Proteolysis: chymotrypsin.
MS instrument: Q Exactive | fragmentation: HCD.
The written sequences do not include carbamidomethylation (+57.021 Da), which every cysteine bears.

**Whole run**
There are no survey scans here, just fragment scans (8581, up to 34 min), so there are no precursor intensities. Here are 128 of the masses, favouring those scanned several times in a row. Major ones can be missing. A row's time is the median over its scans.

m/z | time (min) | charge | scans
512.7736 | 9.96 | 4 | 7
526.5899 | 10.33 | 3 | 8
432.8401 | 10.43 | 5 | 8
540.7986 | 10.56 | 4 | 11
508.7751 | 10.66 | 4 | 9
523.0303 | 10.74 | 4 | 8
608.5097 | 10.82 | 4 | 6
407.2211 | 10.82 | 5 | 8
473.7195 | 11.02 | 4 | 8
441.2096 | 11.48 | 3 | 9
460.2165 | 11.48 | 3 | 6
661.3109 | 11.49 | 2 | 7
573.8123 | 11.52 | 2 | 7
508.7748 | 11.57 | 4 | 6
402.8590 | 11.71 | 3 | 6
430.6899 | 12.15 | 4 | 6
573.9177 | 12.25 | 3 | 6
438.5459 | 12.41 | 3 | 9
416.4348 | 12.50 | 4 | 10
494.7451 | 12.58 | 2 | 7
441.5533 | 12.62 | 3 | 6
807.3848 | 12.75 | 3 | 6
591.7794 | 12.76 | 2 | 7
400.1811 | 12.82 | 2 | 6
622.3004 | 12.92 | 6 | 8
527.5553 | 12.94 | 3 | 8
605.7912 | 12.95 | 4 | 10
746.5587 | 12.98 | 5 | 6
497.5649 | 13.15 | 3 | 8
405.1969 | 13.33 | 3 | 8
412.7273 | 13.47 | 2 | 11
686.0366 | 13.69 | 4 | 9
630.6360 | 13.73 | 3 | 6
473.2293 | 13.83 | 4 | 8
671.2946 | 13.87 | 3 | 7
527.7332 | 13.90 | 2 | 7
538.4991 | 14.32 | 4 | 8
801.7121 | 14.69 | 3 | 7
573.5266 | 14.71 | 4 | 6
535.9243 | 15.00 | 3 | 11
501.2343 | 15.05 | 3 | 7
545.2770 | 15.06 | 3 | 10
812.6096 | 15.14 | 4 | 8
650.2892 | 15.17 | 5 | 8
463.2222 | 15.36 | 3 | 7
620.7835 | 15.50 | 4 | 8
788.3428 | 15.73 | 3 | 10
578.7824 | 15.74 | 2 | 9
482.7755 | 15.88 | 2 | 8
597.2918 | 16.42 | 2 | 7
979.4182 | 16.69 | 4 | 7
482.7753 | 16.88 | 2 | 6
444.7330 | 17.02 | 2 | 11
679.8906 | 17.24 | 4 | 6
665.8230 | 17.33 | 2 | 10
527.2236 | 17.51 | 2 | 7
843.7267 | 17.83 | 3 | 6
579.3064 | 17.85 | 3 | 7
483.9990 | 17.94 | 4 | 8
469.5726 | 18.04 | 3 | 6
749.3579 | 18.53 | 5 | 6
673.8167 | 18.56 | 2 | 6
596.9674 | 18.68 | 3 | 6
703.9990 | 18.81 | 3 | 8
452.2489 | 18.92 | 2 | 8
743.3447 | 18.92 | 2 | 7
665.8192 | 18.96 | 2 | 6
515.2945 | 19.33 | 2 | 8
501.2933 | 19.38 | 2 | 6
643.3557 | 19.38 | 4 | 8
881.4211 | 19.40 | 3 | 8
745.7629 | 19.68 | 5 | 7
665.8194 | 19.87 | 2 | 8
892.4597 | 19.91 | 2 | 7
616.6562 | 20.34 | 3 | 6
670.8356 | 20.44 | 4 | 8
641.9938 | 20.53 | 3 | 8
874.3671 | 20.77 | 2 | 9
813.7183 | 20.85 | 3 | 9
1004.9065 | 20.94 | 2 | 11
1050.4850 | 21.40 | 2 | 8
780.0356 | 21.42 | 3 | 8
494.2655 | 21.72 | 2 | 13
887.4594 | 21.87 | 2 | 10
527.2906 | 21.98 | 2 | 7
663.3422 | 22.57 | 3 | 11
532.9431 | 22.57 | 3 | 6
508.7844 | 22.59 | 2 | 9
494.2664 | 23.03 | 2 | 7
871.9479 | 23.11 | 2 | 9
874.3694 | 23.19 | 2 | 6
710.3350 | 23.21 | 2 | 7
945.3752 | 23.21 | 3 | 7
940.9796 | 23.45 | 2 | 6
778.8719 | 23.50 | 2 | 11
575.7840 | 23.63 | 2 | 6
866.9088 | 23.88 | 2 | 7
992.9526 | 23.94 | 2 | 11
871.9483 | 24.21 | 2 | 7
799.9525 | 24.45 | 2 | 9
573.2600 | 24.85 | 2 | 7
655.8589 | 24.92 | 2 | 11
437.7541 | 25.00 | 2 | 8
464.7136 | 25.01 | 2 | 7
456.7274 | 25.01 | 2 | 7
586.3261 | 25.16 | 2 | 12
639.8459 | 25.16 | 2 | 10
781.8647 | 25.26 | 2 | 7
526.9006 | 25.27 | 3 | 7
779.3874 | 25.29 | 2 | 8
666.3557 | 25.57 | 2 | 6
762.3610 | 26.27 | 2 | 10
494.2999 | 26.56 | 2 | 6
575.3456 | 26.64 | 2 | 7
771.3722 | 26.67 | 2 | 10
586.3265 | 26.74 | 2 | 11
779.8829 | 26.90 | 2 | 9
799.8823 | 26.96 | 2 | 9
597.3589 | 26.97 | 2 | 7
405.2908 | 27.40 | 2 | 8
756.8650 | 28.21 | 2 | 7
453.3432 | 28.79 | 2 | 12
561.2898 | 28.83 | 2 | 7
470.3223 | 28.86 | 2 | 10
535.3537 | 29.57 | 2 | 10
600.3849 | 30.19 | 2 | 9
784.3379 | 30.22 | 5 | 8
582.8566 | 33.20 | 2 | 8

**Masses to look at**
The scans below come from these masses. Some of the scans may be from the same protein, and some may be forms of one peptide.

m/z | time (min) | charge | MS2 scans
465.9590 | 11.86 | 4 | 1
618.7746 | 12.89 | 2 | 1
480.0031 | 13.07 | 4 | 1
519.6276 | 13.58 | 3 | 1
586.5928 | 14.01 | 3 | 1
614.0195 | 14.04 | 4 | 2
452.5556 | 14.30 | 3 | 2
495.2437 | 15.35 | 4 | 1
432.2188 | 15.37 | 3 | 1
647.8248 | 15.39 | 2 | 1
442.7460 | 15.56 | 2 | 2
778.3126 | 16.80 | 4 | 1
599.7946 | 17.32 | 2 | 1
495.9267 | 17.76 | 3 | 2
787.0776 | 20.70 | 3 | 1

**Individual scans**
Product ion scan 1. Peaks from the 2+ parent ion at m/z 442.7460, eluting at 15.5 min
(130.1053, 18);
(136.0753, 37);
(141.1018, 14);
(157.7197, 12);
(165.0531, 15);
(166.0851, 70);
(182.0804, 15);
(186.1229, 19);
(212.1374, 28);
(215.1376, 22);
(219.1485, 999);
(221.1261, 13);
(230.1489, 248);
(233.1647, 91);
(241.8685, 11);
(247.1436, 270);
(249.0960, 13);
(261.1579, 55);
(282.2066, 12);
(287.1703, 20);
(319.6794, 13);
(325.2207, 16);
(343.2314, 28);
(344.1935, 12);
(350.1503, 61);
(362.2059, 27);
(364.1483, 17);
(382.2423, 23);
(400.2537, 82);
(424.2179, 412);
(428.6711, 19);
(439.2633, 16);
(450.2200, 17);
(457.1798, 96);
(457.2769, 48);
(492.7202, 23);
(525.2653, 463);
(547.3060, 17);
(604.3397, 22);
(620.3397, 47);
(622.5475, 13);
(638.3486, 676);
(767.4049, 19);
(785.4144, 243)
Sequence: VFLTKGGY
Match confidence: 0.99
Identified fragments:
* 136.0753 = immonium Y
* 182.0804 = y1
* 186.1229 = int. KG
* 212.1374 = int. TK-H2O
* 215.1376 = int. LT
* 219.1485 = a2
* 230.1489 = int. TK
* 233.1647 = int. FL-CO
* 247.1436 = b2
* 261.1579 = int. FL
* 287.1703 = int. TKG
* 319.6794 = y6++
* 325.2207 = int. LTK-H2O
* 343.2314 = int. LTK
* 344.1935 = int. TKGG
* 362.2059 = int. FLT
* 400.2537 = int. LTKG
* 424.2179 = y4
* 525.2653 = y5
* 620.3397 = y6-H2O
* 638.3486 = y6
* 767.4049 = y7-H2O
* 785.4144 = y7

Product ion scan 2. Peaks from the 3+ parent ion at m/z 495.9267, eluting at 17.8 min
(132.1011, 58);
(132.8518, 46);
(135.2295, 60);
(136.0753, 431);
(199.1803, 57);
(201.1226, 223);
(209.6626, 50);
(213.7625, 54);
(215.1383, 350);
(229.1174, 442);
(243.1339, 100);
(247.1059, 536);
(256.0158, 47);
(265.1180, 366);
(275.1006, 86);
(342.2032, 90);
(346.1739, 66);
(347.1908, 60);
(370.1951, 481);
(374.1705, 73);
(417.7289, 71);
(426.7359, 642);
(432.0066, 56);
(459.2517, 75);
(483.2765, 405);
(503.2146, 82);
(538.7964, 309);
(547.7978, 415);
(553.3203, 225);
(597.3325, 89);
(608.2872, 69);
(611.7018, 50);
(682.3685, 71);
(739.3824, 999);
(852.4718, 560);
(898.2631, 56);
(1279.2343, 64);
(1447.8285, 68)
Sequence: EYVEILGEQRHL
Match confidence: 0.99
Identified fragments:
* 132.1011 = y1
* 136.0753 = immonium Y
* 201.1226 = int. VE-CO
* 215.1383 = int. EI-CO
* 229.1174 = int. VE
* 243.1339 = int. EI
* 265.1180 = a2
* 275.1006 = b2-H2O
* 342.2032 = int. VEI
* 370.1951 = y6++
* 374.1705 = b3-H2O
* 417.7289 = y7-H2O++
* 426.7359 = y7++
* 483.2765 = y8++
* 503.2146 = b4-H2O
* 538.7964 = y9-H2O++
* 547.7978 = y9++
* 553.3203 = y4
* 597.3325 = y10++
* 682.3685 = y5
* 739.3824 = y6
* 852.4718 = y7

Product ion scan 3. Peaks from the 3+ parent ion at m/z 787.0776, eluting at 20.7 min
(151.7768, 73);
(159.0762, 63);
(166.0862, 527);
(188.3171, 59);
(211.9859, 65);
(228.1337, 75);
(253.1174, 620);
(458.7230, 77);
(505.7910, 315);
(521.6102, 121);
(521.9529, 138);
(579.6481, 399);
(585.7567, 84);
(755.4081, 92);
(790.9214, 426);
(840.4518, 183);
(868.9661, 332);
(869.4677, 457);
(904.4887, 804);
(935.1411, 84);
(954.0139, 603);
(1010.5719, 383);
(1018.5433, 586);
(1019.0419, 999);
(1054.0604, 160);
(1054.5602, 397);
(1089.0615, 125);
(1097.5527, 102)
Sequence: RRLAPITSDPTEATAVGAVEASF
Match confidence: 0.90
Identified fragments:
* 159.0762 = int. AS
* 166.0862 = y1
* 228.1337 = int. AVG
* 253.1174 = y2
* 505.7910 = b9++
* 755.4081 = b14++
* 790.9214 = b15++
* 840.4518 = b16++
* 868.9661 = b17++
* 869.4677 = b17++ isotope
* 904.4887 = b18++
* 954.0139 = b19++
* 1010.5719 = b9
* 1018.5433 = b20++
* 1019.0419 = b20++ isotope
* 1054.0604 = b21++
* 1054.5602 = b21++ isotope
* 1089.0615 = b22-NH3++

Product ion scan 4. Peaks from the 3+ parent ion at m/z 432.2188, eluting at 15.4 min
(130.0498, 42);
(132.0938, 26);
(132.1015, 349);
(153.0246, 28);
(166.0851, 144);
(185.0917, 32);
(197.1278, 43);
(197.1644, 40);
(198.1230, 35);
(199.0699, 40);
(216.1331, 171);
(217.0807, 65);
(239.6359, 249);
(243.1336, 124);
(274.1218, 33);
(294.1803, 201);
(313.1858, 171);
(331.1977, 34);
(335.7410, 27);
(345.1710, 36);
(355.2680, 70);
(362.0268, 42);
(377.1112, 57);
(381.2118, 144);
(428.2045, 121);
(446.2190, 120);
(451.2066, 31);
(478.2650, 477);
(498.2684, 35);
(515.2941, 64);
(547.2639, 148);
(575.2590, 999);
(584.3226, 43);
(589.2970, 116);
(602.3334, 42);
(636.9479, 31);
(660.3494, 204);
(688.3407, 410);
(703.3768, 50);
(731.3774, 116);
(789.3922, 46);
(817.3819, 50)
Sequence: RGMTELEPSKF
Match confidence: 0.99
Identified fragments:
* 166.0851 = y1
* 185.0917 = int. PS
* 198.1230 = int. SK-H2O
* 216.1331 = int. SK
* 239.6359 = y4++
* 243.1336 = int. EL
* 294.1803 = y2
* 313.1858 = int. PSK
* 345.1710 = b3
* 381.2118 = y3
* 428.2045 = b4-H2O
* 446.2190 = b4
* 478.2650 = y4
* 547.2639 = a5
* 575.2590 = b5
* 589.2970 = y5-H2O
* 660.3494 = a6
* 688.3407 = b6
* 789.3922 = a7
* 817.3819 = b7

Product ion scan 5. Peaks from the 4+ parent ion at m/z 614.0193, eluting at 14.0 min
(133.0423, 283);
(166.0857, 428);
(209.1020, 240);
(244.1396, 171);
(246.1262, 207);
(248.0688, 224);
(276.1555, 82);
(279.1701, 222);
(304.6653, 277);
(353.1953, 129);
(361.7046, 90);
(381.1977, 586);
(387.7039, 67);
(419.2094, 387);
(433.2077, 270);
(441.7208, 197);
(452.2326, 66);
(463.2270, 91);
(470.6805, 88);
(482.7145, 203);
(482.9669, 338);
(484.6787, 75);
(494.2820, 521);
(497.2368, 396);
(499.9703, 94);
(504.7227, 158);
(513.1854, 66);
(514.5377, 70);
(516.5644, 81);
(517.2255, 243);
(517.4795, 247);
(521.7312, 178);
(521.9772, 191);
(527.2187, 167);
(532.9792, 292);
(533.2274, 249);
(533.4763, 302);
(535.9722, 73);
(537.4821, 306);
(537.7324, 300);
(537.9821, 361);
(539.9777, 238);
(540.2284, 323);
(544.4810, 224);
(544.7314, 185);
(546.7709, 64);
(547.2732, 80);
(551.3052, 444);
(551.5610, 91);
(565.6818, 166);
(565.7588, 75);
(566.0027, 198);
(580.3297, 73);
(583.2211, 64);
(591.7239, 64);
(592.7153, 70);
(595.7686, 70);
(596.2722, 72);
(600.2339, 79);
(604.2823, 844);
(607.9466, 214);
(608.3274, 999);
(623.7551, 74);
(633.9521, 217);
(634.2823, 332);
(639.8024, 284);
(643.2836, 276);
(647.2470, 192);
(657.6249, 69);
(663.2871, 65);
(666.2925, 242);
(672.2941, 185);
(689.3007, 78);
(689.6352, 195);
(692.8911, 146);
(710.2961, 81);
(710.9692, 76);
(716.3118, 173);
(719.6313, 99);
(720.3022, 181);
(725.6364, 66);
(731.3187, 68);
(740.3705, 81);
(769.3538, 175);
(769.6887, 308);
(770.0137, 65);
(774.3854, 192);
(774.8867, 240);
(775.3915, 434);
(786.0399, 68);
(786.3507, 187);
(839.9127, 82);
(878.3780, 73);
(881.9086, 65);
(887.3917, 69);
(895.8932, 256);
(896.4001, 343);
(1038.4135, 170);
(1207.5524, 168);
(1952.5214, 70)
Sequence: SRHLGGPCQVDAHCSAGHSCIF
Match confidence: 0.99
Identified fragments:
* 133.0423 = immonium C(cam)
* 166.0857 = y1
* 244.1396 = b2
* 276.1555 = b5++
* 279.1701 = y2
* 304.6653 = b6++
* 353.1953 = b7++
* 381.1977 = b3
* 433.2077 = b8++
* 494.2820 = b4
* 497.2368 = b9++
* 546.7709 = b10++
* 547.2732 = b10++ isotope
* 551.3052 = b5
* 580.3297 = a6
* 595.7686 = b11-NH3++
* 596.2722 = b11-NH3++ isotope
* 604.2823 = b11++
* 608.3274 = b6
* 623.7551 = y11++
* 639.8024 = b12++
* 643.2836 = b18+++
* 663.2871 = y5
* 672.2941 = b19+++
* 725.6364 = b20+++
* 878.3780 = y8
* 895.8932 = b17++
* 896.4001 = b17++ isotope
* 1038.4135 = y9
* 1207.5524 = b11

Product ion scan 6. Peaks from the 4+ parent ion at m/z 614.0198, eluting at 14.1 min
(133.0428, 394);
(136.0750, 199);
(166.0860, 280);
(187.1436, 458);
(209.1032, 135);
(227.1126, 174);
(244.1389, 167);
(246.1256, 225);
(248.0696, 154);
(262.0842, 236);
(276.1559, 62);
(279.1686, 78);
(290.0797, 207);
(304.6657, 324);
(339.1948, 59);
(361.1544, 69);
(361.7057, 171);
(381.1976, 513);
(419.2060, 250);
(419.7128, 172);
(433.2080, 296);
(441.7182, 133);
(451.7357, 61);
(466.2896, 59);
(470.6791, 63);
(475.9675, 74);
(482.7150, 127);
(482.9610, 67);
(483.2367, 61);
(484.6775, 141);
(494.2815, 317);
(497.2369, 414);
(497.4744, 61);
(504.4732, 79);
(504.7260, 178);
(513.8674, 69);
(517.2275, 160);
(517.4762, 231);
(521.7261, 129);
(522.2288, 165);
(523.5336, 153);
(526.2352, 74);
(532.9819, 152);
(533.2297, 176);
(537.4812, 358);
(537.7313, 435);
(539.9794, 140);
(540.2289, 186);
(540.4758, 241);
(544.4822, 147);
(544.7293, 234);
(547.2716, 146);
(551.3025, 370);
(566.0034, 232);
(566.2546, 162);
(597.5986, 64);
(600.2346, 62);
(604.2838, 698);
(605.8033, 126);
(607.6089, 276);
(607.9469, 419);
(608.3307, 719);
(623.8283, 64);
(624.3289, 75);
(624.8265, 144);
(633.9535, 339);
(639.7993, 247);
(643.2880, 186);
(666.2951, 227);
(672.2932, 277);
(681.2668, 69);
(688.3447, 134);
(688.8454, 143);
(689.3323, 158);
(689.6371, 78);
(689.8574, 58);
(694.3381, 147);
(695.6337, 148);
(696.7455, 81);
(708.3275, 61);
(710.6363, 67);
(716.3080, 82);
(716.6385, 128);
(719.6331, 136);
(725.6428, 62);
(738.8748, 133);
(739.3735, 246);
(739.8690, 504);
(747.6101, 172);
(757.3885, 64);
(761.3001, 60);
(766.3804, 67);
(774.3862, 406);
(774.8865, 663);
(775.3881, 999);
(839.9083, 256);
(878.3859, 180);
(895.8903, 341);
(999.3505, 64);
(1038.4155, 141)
The same precursor as scan 5 and at about the same time. Recurring here: scan 5's b17++, b18+++, b19+++, b20+++, y1, y2, y8 and y9.
Sequence: SRHLGGPCQVDAHCSAGHSCIF
Match confidence: 0.99
Identified fragments:
* 133.0428 = immonium C(cam)
* 166.0860 = y1
* 227.1126 = b2-NH3
* 244.1389 = b2
* 276.1559 = b5++
* 279.1686 = y2
* 304.6657 = b6++
* 361.1544 = int. SCI
* 381.1976 = b3
* 433.2080 = b8++
* 466.2896 = a4
* 494.2815 = b4
* 497.2369 = b9++
* 526.2352 = y4
* 551.3025 = b5
* 597.5986 = b17+++
* 604.2838 = b11++
* 608.3307 = b6
* 639.7993 = b12++
* 643.2880 = b18+++
* 672.2932 = b19+++
* 681.2668 = y12++
* 688.3447 = b7-NH3
* 708.3275 = b13++
* 725.6428 = b20+++
* 878.3859 = y8
* 895.8903 = b17++
* 1038.4155 = y9

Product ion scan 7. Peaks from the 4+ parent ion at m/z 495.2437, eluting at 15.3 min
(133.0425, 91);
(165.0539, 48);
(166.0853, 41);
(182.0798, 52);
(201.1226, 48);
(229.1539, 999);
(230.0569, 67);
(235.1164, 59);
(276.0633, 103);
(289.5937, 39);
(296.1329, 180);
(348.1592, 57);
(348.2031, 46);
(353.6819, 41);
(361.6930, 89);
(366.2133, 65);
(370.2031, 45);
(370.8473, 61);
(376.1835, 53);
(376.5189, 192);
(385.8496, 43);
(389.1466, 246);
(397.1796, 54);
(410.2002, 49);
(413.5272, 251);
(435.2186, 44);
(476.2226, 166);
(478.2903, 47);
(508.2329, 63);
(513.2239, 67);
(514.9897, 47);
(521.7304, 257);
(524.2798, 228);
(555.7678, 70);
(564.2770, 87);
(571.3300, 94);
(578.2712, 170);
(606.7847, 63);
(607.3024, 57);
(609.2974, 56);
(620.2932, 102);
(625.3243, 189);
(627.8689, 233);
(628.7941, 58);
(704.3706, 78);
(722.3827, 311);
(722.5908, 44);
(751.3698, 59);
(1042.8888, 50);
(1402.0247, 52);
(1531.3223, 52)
Sequence: CDLVHTRCITPTGTHPL
Match confidence: 0.99
Identified fragments:
* 133.0425 = a1
* 229.1539 = y2
* 235.1164 = int. HP
* 276.0633 = b2
* 296.1329 = int. GTH
* 348.1592 = b8+++
* 348.2031 = y3-H2O
* 361.6930 = y7++
* 366.2133 = y3
* 385.8496 = b9+++
* 389.1466 = b3
* 397.1796 = int. TGTH
* 521.7304 = b8++
* 524.2798 = y5
* 578.2712 = b9++
* 625.3243 = y6
* 628.7941 = b10++
* 704.3706 = y7-H2O
* 722.3827 = y7

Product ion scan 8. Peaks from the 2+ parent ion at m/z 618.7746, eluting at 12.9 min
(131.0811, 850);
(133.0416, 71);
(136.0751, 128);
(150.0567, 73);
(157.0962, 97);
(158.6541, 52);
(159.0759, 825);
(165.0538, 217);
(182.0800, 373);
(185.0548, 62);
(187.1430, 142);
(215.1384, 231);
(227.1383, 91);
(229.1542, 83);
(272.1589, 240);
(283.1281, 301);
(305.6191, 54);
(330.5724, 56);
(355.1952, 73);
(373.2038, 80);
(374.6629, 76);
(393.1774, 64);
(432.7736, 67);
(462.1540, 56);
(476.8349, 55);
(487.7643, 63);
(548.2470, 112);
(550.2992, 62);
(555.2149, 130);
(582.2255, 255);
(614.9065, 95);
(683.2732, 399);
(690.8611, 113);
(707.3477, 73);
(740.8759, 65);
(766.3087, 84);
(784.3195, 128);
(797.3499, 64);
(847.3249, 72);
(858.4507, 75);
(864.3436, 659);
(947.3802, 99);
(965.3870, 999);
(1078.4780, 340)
Sequence: SALTSDNHGATY
Match confidence: 0.99
Identified fragments:
* 131.0811 = a2
* 136.0751 = immonium Y
* 159.0759 = b2
* 182.0800 = y1
* 187.1430 = int. LT-CO
* 215.1384 = int. LT
* 272.1589 = b3
* 283.1281 = y2
* 355.1952 = b4-H2O
* 373.2038 = b4
* 393.1774 = y4-H2O
* 548.2470 = y5
* 847.3249 = y8-NH3
* 864.3436 = y8
* 947.3802 = y9-H2O
* 965.3870 = y9
* 1078.4780 = y10

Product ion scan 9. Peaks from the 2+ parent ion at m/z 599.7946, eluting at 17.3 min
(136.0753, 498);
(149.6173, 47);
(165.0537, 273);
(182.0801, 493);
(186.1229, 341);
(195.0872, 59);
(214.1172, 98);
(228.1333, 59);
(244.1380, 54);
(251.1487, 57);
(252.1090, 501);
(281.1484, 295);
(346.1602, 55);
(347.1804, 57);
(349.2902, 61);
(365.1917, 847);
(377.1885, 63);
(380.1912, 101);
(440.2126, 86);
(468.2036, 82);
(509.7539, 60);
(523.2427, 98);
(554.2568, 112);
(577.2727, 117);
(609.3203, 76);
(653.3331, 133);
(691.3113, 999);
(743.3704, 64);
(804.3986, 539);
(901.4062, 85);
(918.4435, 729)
Sequence: NHLPDNINVY
Match confidence: 0.99
Identified fragments:
* 136.0753 = immonium Y
* 182.0801 = y1
* 186.1229 = int. NV-CO
* 214.1172 = int. NV
* 228.1333 = int. NI
* 251.1487 = int. HL
* 252.1090 = b2
* 281.1484 = y2
* 346.1602 = b6++
* 347.1804 = b3-H2O
* 365.1917 = b3
* 440.2126 = int. LPDN
* 554.2568 = int. PDNIN
* 577.2727 = b5
* 691.3113 = b6
* 804.3986 = b7
* 901.4062 = b8-NH3
* 918.4435 = b8

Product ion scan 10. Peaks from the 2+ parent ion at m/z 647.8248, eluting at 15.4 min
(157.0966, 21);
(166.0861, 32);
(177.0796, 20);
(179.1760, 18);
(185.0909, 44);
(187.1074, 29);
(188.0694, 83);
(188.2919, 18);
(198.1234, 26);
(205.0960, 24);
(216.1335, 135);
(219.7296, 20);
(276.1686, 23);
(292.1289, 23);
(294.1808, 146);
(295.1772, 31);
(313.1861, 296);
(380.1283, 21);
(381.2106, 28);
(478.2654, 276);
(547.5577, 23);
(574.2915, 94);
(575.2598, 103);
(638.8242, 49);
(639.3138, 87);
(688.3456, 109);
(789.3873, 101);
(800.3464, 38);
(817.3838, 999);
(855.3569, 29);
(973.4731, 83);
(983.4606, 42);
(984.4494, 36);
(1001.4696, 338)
Same neutral mass as scan 4, at another charge and at about the same time. The peaks in common include scan 4's b5, b6, b7, y1, y2, y3 and y4.
Sequence: RGMTELEPSKF
Match confidence: 0.99
Identified fragments:
* 157.0966 = int. PS-CO
* 166.0861 = y1
* 185.0909 = int. PS
* 198.1234 = int. SK-H2O
* 216.1335 = int. SK
* 276.1686 = y2-H2O
* 294.1808 = y2
* 295.1772 = int. PSK-H2O
* 313.1861 = int. PSK
* 381.2106 = y3
* 478.2654 = y4
* 575.2598 = b5
* 638.8242 = prec-H2O++
* 639.3138 = prec-NH3++
* 688.3456 = b6
* 789.3873 = a7
* 817.3838 = b7
* 973.4731 = a9
* 983.4606 = b9-H2O
* 984.4494 = b9-NH3
* 1001.4696 = b9

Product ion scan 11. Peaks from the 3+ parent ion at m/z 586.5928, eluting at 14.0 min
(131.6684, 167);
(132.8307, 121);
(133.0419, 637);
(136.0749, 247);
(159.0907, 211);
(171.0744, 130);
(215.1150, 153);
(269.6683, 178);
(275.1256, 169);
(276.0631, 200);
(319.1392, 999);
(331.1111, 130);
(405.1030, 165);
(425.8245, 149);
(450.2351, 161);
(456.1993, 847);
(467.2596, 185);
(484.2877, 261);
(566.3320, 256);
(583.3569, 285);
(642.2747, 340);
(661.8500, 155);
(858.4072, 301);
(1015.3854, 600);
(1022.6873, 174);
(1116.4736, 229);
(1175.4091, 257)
Sequence: KLNQVCDEEWHHY
Match confidence: 0.99
Identified fragments:
* 133.0419 = immonium C(cam)
* 136.0749 = immonium Y
* 159.0907 = immonium W
* 275.1256 = int. HH
* 276.0631 = int. CD
* 319.1392 = y2
* 405.1030 = int. CDE
* 456.1993 = y3
* 467.2596 = b4-NH3
* 484.2877 = b4
* 566.3320 = b5-NH3
* 583.3569 = b5
* 642.2747 = y4
* 858.4072 = b7
* 1015.3854 = y7
* 1175.4091 = y8

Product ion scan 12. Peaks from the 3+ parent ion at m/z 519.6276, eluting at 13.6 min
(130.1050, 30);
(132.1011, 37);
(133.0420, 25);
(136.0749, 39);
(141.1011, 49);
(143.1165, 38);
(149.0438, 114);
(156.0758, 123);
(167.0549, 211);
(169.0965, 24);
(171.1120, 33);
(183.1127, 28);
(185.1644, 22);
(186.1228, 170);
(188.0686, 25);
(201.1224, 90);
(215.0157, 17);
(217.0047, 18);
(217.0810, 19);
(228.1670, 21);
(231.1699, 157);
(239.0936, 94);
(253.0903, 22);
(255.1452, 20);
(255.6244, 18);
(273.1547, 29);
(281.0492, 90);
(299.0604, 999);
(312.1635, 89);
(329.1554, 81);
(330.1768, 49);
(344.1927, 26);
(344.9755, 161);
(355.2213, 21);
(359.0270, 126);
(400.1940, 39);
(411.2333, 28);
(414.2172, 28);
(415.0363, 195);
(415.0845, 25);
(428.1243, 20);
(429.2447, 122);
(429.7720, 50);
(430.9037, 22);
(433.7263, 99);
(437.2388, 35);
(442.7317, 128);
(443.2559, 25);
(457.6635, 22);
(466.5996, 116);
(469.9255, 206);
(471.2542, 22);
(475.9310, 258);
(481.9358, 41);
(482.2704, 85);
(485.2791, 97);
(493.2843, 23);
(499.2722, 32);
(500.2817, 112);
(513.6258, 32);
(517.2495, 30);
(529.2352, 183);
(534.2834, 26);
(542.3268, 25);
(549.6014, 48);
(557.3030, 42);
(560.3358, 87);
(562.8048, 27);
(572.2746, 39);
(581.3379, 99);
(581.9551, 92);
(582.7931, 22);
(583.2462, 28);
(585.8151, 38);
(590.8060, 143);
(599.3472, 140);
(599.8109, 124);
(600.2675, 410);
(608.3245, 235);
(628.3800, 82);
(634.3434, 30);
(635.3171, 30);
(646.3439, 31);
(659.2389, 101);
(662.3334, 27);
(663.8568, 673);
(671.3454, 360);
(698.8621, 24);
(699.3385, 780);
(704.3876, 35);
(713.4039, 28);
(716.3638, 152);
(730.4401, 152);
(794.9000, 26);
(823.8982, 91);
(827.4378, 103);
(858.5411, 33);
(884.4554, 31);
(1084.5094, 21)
Sequence: RGDAEAVKGIGSGKVL
Match confidence: 0.99
Identified fragments:
* 132.1011 = y1
* 156.0758 = b3-H2O++
* 231.1699 = y2
* 255.1452 = int. SGK-H2O
* 273.1547 = int. SGK
* 329.1554 = b3
* 330.1768 = int. GSGK
* 400.1940 = b4
* 414.2172 = b8++
* 429.7720 = y9++
* 433.7263 = b9-H2O++
* 442.7317 = b9++
* 499.2722 = b10++
* 513.6258 = prec-H2O+++
* 529.2352 = b5
* 542.3268 = y6-H2O
* 560.3358 = y6
* 572.2746 = a6
* 583.2462 = b6-NH3
* 590.8060 = b13-H2O++
* 599.8109 = b13++
* 600.2675 = b6
* 663.8568 = b14++
* 671.3454 = a7
* 699.3385 = b7
* 704.3876 = b15-H2O++
* 730.4401 = y8
* 827.4378 = b8
* 858.5411 = y9
* 884.4554 = b9

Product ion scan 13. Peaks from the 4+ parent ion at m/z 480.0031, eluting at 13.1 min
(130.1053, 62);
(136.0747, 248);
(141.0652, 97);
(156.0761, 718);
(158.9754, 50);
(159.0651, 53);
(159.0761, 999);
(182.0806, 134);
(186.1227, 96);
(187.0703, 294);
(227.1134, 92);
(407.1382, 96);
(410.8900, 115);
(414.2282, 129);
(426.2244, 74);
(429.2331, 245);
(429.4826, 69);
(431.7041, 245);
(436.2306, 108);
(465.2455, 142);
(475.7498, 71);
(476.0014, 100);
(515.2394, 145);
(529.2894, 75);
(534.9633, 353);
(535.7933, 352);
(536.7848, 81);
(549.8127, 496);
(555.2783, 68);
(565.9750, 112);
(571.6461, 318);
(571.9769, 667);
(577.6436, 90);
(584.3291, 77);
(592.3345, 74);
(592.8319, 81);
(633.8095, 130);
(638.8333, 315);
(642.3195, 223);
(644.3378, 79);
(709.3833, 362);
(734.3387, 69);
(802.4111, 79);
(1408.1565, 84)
Sequence: DAQGKSFIKDALKCKAH
Match confidence: 0.99
Identified fragments:
* 156.0761 = y1
* 159.0761 = a2
* 186.1227 = int. GK
* 187.0703 = b2
* 227.1134 = y2
* 414.2282 = y7++
* 475.7498 = prec-NH3++++
* 476.0014 = prec-NH3++++ isotope
* 515.2394 = y4
* 534.9633 = y14+++
* 535.7933 = y9++
* 577.6436 = y15+++
* 592.3345 = y10++
* 592.8319 = y10++ isotope
* 709.3833 = y12++
* 734.3387 = b7

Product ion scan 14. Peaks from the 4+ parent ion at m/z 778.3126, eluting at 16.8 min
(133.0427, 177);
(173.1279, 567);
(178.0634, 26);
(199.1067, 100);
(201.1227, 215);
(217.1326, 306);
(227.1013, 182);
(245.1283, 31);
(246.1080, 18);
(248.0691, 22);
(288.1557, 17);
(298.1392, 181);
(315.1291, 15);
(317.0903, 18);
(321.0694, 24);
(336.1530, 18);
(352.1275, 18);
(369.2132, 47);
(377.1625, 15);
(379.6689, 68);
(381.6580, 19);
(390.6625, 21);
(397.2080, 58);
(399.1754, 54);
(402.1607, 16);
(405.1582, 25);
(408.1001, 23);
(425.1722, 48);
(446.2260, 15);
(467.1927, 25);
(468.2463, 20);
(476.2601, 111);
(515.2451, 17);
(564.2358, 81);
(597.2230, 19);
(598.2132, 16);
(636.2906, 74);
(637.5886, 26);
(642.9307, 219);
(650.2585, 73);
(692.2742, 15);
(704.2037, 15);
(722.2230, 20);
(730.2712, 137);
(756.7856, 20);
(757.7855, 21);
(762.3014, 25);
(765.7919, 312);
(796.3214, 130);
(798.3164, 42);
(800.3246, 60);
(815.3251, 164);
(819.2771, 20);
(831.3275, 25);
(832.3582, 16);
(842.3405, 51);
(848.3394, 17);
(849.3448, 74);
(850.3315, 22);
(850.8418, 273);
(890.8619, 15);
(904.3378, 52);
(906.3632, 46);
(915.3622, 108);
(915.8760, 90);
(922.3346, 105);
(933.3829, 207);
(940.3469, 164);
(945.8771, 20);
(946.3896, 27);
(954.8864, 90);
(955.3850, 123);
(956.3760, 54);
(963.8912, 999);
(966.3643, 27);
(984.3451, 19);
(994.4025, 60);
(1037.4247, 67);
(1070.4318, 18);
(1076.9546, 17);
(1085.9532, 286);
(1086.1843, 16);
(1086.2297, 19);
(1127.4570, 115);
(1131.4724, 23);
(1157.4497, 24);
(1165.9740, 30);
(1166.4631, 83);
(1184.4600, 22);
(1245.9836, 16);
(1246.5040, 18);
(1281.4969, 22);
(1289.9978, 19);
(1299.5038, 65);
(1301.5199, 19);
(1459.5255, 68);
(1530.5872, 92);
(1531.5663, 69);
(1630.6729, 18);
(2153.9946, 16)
Sequence: TVSGTSSCCPFPEAVACGDGHHCCPRGF
Match confidence: 0.99
Identified fragments:
* 133.0427 = immonium C(cam)
* 173.1279 = a2
* 199.1067 = int. PE-CO
* 201.1227 = b2
* 217.1326 = int. PF-CO
* 227.1013 = int. PE
* 245.1283 = int. PF
* 246.1080 = int. SGT
* 248.0691 = int. SC
* 288.1557 = b3
* 298.1392 = int. PEA
* 321.0694 = int. CC
* 397.2080 = int. PEAV
* 405.1582 = int. CPF
* 408.1001 = int. SCC
* 446.2260 = b5
* 467.1927 = y7++
* 468.2463 = int. PEAVA
* 476.2601 = y4
* 515.2451 = b6-H2O
* 564.2358 = y9++
* 636.2906 = y5
* 642.9307 = y17+++
* 650.2585 = y11++
* 730.2712 = y12++
* 756.7856 = y13-H2O++
* 762.3014 = b8-H2O
* 765.7919 = y13++
* 796.3214 = y6
* 815.3251 = y14++
* 842.3405 = y15-NH3++
* 850.8418 = y15++
* 906.3632 = y16-H2O++
* 915.3622 = y16++
* 922.3346 = b9-H2O
* 933.3829 = y7
* 940.3469 = b9
* 954.8864 = y17-H2O++
* 955.3850 = y17-NH3++
* 963.8912 = y17++
* 1037.4247 = y18++
* 1070.4318 = y8
* 1076.9546 = y19-H2O++
* 1085.9532 = y19++
* 1127.4570 = y9
* 1157.4497 = y20-NH3++
* 1165.9740 = y20++
* 1166.4631 = b11-H2O
* 1184.4600 = b11
* 1245.9836 = y21++
* 1281.4969 = y11-H2O
* 1299.5038 = y11
* 1459.5255 = y12
* 1530.5872 = y13

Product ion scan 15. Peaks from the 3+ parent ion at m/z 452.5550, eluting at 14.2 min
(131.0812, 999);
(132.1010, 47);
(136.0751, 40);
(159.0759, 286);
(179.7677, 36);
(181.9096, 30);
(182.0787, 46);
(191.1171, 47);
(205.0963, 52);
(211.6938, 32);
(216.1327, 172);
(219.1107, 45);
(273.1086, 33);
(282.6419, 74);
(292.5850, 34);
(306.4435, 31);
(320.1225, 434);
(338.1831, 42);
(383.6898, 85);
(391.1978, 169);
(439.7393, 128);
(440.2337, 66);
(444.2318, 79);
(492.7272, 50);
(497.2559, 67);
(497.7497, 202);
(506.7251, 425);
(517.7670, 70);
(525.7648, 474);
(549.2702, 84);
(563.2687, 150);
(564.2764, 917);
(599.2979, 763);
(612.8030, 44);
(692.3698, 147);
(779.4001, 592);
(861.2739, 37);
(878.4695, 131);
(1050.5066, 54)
Sequence: SAFGDVSKPERY
Match confidence: 0.99
Identified fragments:
* 131.0812 = a2
* 136.0751 = immonium Y
* 159.0759 = b2
* 182.0787 = y1
* 191.1171 = int. AF-CO
* 205.0963 = int. FG
* 216.1327 = int. SK
* 219.1107 = int. AF
* 282.6419 = y4++
* 320.1225 = int. FGD
* 338.1831 = y2
* 439.7393 = y7++
* 497.2559 = y8++
* 525.7648 = y9++
* 564.2764 = y4
* 599.2979 = y10++
* 692.3698 = y5
* 779.4001 = y6
* 878.4695 = y7
* 1050.5066 = y9

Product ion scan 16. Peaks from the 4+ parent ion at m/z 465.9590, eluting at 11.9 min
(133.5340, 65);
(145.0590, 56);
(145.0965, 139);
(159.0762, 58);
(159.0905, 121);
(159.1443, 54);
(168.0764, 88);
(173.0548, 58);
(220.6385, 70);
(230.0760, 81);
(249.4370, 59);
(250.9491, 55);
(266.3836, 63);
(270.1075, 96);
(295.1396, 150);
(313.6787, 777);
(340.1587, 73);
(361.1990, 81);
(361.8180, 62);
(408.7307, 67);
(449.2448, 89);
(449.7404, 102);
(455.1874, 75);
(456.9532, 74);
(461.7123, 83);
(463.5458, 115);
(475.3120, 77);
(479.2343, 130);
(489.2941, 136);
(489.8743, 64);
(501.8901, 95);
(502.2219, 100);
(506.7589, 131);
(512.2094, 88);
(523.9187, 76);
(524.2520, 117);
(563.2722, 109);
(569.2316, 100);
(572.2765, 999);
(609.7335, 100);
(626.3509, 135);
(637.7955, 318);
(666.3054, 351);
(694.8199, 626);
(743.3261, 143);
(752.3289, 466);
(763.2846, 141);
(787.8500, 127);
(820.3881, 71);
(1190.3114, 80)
Sequence: QGTADGGMMDRDHKRW
Match confidence: 0.99
Identified fragments:
* 145.0590 = int. DG-CO
* 159.0762 = int. GT
* 159.0905 = immonium W
* 168.0764 = b2-H2O
* 173.0548 = int. DG
* 230.0760 = int. DGG
* 270.1075 = b3-NH3
* 313.6787 = y4++
* 340.1587 = b4-H2O
* 361.1990 = y2
* 449.2448 = y6++
* 455.1874 = b5-H2O
* 461.7123 = prec-NH3++++
* 463.5458 = y11+++
* 489.2941 = y3
* 501.8901 = y12+++
* 502.2219 = y12+++ isotope
* 506.7589 = y7++
* 512.2094 = b6-H2O
* 563.2722 = y8-H2O++
* 569.2316 = b7-H2O
* 572.2765 = y8++
* 609.7335 = b12-NH3++
* 626.3509 = y4
* 637.7955 = y9++
* 666.3054 = y10++
* 694.8199 = y11++
* 743.3261 = y12-H2O++
* 752.3289 = y12++
* 787.8500 = y13++

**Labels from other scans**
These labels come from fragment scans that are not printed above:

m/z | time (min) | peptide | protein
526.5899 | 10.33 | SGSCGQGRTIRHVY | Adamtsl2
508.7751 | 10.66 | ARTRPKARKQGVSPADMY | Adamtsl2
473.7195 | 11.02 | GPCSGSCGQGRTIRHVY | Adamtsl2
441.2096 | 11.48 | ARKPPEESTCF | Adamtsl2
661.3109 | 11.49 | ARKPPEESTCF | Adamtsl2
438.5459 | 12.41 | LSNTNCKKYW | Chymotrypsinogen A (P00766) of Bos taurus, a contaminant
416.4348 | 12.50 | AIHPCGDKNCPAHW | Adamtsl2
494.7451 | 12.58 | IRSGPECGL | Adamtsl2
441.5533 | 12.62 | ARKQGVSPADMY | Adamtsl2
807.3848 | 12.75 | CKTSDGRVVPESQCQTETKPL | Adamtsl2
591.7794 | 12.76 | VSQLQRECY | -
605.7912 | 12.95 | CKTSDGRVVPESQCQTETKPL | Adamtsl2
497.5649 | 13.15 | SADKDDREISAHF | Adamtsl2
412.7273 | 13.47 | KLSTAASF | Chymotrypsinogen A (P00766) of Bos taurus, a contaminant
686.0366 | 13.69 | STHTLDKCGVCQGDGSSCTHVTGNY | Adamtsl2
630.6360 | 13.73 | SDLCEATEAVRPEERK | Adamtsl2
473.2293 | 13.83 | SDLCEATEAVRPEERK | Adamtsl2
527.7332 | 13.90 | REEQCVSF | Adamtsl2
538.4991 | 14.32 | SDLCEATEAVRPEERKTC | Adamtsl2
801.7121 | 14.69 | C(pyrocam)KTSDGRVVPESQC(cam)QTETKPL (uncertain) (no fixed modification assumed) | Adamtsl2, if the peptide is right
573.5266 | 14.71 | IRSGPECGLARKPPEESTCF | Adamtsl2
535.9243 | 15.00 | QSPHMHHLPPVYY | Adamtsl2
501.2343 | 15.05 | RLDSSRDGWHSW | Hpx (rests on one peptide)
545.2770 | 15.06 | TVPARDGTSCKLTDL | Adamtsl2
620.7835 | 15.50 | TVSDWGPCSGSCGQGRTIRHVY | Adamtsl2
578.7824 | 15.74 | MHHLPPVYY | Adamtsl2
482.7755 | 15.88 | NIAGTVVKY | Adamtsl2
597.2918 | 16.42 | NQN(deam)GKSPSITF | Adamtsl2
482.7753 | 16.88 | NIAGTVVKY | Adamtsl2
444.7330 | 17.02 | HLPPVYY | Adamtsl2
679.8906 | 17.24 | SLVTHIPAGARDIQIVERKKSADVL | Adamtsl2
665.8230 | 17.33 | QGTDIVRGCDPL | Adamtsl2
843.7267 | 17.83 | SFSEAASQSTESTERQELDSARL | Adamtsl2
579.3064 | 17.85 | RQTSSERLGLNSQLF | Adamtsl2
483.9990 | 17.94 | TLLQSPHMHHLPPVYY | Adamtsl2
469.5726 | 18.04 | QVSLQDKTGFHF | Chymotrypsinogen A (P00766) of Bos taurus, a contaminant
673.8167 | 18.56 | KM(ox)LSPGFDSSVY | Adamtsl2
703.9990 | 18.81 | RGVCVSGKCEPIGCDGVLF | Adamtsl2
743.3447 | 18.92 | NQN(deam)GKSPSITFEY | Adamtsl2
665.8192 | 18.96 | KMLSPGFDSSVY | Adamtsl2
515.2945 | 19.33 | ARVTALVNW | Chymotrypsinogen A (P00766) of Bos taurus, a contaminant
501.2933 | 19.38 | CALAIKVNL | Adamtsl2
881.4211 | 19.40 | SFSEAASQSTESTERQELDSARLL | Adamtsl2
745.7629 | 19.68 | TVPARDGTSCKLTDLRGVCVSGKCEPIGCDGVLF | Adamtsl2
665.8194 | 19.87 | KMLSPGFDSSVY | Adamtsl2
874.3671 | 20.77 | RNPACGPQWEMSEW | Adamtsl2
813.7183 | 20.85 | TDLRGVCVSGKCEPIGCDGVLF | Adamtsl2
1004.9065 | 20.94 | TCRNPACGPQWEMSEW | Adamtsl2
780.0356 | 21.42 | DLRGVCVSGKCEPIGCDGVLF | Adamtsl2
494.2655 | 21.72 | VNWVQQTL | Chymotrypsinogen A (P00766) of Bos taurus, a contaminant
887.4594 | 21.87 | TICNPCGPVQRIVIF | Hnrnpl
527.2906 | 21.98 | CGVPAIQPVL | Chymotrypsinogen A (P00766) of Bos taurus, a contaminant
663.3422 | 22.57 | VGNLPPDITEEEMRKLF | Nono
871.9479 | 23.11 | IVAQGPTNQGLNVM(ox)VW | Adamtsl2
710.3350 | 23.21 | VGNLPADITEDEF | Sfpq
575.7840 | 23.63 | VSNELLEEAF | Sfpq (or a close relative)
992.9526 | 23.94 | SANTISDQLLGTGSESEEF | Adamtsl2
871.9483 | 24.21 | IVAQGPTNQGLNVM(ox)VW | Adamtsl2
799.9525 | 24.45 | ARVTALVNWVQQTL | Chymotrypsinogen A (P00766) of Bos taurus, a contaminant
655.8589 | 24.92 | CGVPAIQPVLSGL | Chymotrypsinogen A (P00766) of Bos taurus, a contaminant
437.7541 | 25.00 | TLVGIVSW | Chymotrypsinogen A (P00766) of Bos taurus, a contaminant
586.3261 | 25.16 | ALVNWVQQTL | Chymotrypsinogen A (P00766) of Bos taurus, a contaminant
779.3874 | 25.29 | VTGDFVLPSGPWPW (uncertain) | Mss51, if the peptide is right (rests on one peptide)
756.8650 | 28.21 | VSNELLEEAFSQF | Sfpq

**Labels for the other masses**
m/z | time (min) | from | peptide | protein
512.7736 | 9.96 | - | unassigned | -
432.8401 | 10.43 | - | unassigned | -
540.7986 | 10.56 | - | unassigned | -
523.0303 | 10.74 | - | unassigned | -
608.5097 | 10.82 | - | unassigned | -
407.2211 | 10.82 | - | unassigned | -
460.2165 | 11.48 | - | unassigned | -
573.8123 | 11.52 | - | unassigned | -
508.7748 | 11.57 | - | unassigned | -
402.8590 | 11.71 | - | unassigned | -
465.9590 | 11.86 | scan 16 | QGTADGGMMDRDHKRW | -
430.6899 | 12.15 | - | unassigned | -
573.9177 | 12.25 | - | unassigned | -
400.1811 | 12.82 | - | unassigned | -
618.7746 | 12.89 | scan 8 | SALTSDNHGATY | -
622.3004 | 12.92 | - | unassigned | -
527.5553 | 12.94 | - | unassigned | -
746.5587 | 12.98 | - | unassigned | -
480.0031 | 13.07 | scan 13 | DAQGKSFIKDALKCKAH | -
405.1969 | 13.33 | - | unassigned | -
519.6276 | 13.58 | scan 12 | RGDAEAVKGIGSGKVL | -
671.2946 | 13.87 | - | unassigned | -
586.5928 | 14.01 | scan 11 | KLNQVCDEEWHHY | -
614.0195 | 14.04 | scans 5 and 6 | SRHLGGPCQVDAHCSAGHSCIF | -
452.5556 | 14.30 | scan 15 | SAFGDVSKPERY | -
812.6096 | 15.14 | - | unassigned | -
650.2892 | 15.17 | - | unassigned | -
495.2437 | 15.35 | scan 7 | CDLVHTRCITPTGTHPL | -
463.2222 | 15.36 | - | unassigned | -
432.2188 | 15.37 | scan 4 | RGMTELEPSKF | -
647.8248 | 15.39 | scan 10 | RGMTELEPSKF | -
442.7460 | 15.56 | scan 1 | VFLTKGGY | -
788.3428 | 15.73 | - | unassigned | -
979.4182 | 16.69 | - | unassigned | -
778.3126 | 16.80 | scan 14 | TVSGTSSCCPFPEAVACGDGHHCCPRGF | -
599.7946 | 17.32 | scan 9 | NHLPDNINVY | -
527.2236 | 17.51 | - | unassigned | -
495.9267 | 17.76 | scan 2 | EYVEILGEQRHL | -
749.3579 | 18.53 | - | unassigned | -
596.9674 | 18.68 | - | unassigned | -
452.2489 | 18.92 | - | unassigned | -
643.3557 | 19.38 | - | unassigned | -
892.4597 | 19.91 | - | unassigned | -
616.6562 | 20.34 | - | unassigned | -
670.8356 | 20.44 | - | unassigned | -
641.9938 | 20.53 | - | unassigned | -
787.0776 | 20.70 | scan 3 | RRLAPITSDPTEATAVGAVEASF | -
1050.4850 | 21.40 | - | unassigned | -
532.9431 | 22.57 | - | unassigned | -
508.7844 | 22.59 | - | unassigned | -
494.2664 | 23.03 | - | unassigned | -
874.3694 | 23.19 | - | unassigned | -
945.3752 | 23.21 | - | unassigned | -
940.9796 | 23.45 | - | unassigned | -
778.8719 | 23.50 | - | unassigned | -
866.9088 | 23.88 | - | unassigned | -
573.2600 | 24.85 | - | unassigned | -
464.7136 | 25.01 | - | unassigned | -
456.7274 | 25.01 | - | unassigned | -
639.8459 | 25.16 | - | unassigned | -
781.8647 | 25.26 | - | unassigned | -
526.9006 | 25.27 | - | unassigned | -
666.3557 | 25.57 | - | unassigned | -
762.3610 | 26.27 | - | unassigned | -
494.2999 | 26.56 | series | likely an ethoxylated polymer, one of a series with steps of C2H4O | -
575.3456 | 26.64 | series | likely an ethoxylated polymer, one of a series with steps of C2H4O | -
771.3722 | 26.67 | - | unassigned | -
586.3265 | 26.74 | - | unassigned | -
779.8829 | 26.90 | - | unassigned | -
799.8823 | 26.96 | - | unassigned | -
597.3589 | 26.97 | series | likely an ethoxylated polymer, one of a series with steps of C2H4O | -
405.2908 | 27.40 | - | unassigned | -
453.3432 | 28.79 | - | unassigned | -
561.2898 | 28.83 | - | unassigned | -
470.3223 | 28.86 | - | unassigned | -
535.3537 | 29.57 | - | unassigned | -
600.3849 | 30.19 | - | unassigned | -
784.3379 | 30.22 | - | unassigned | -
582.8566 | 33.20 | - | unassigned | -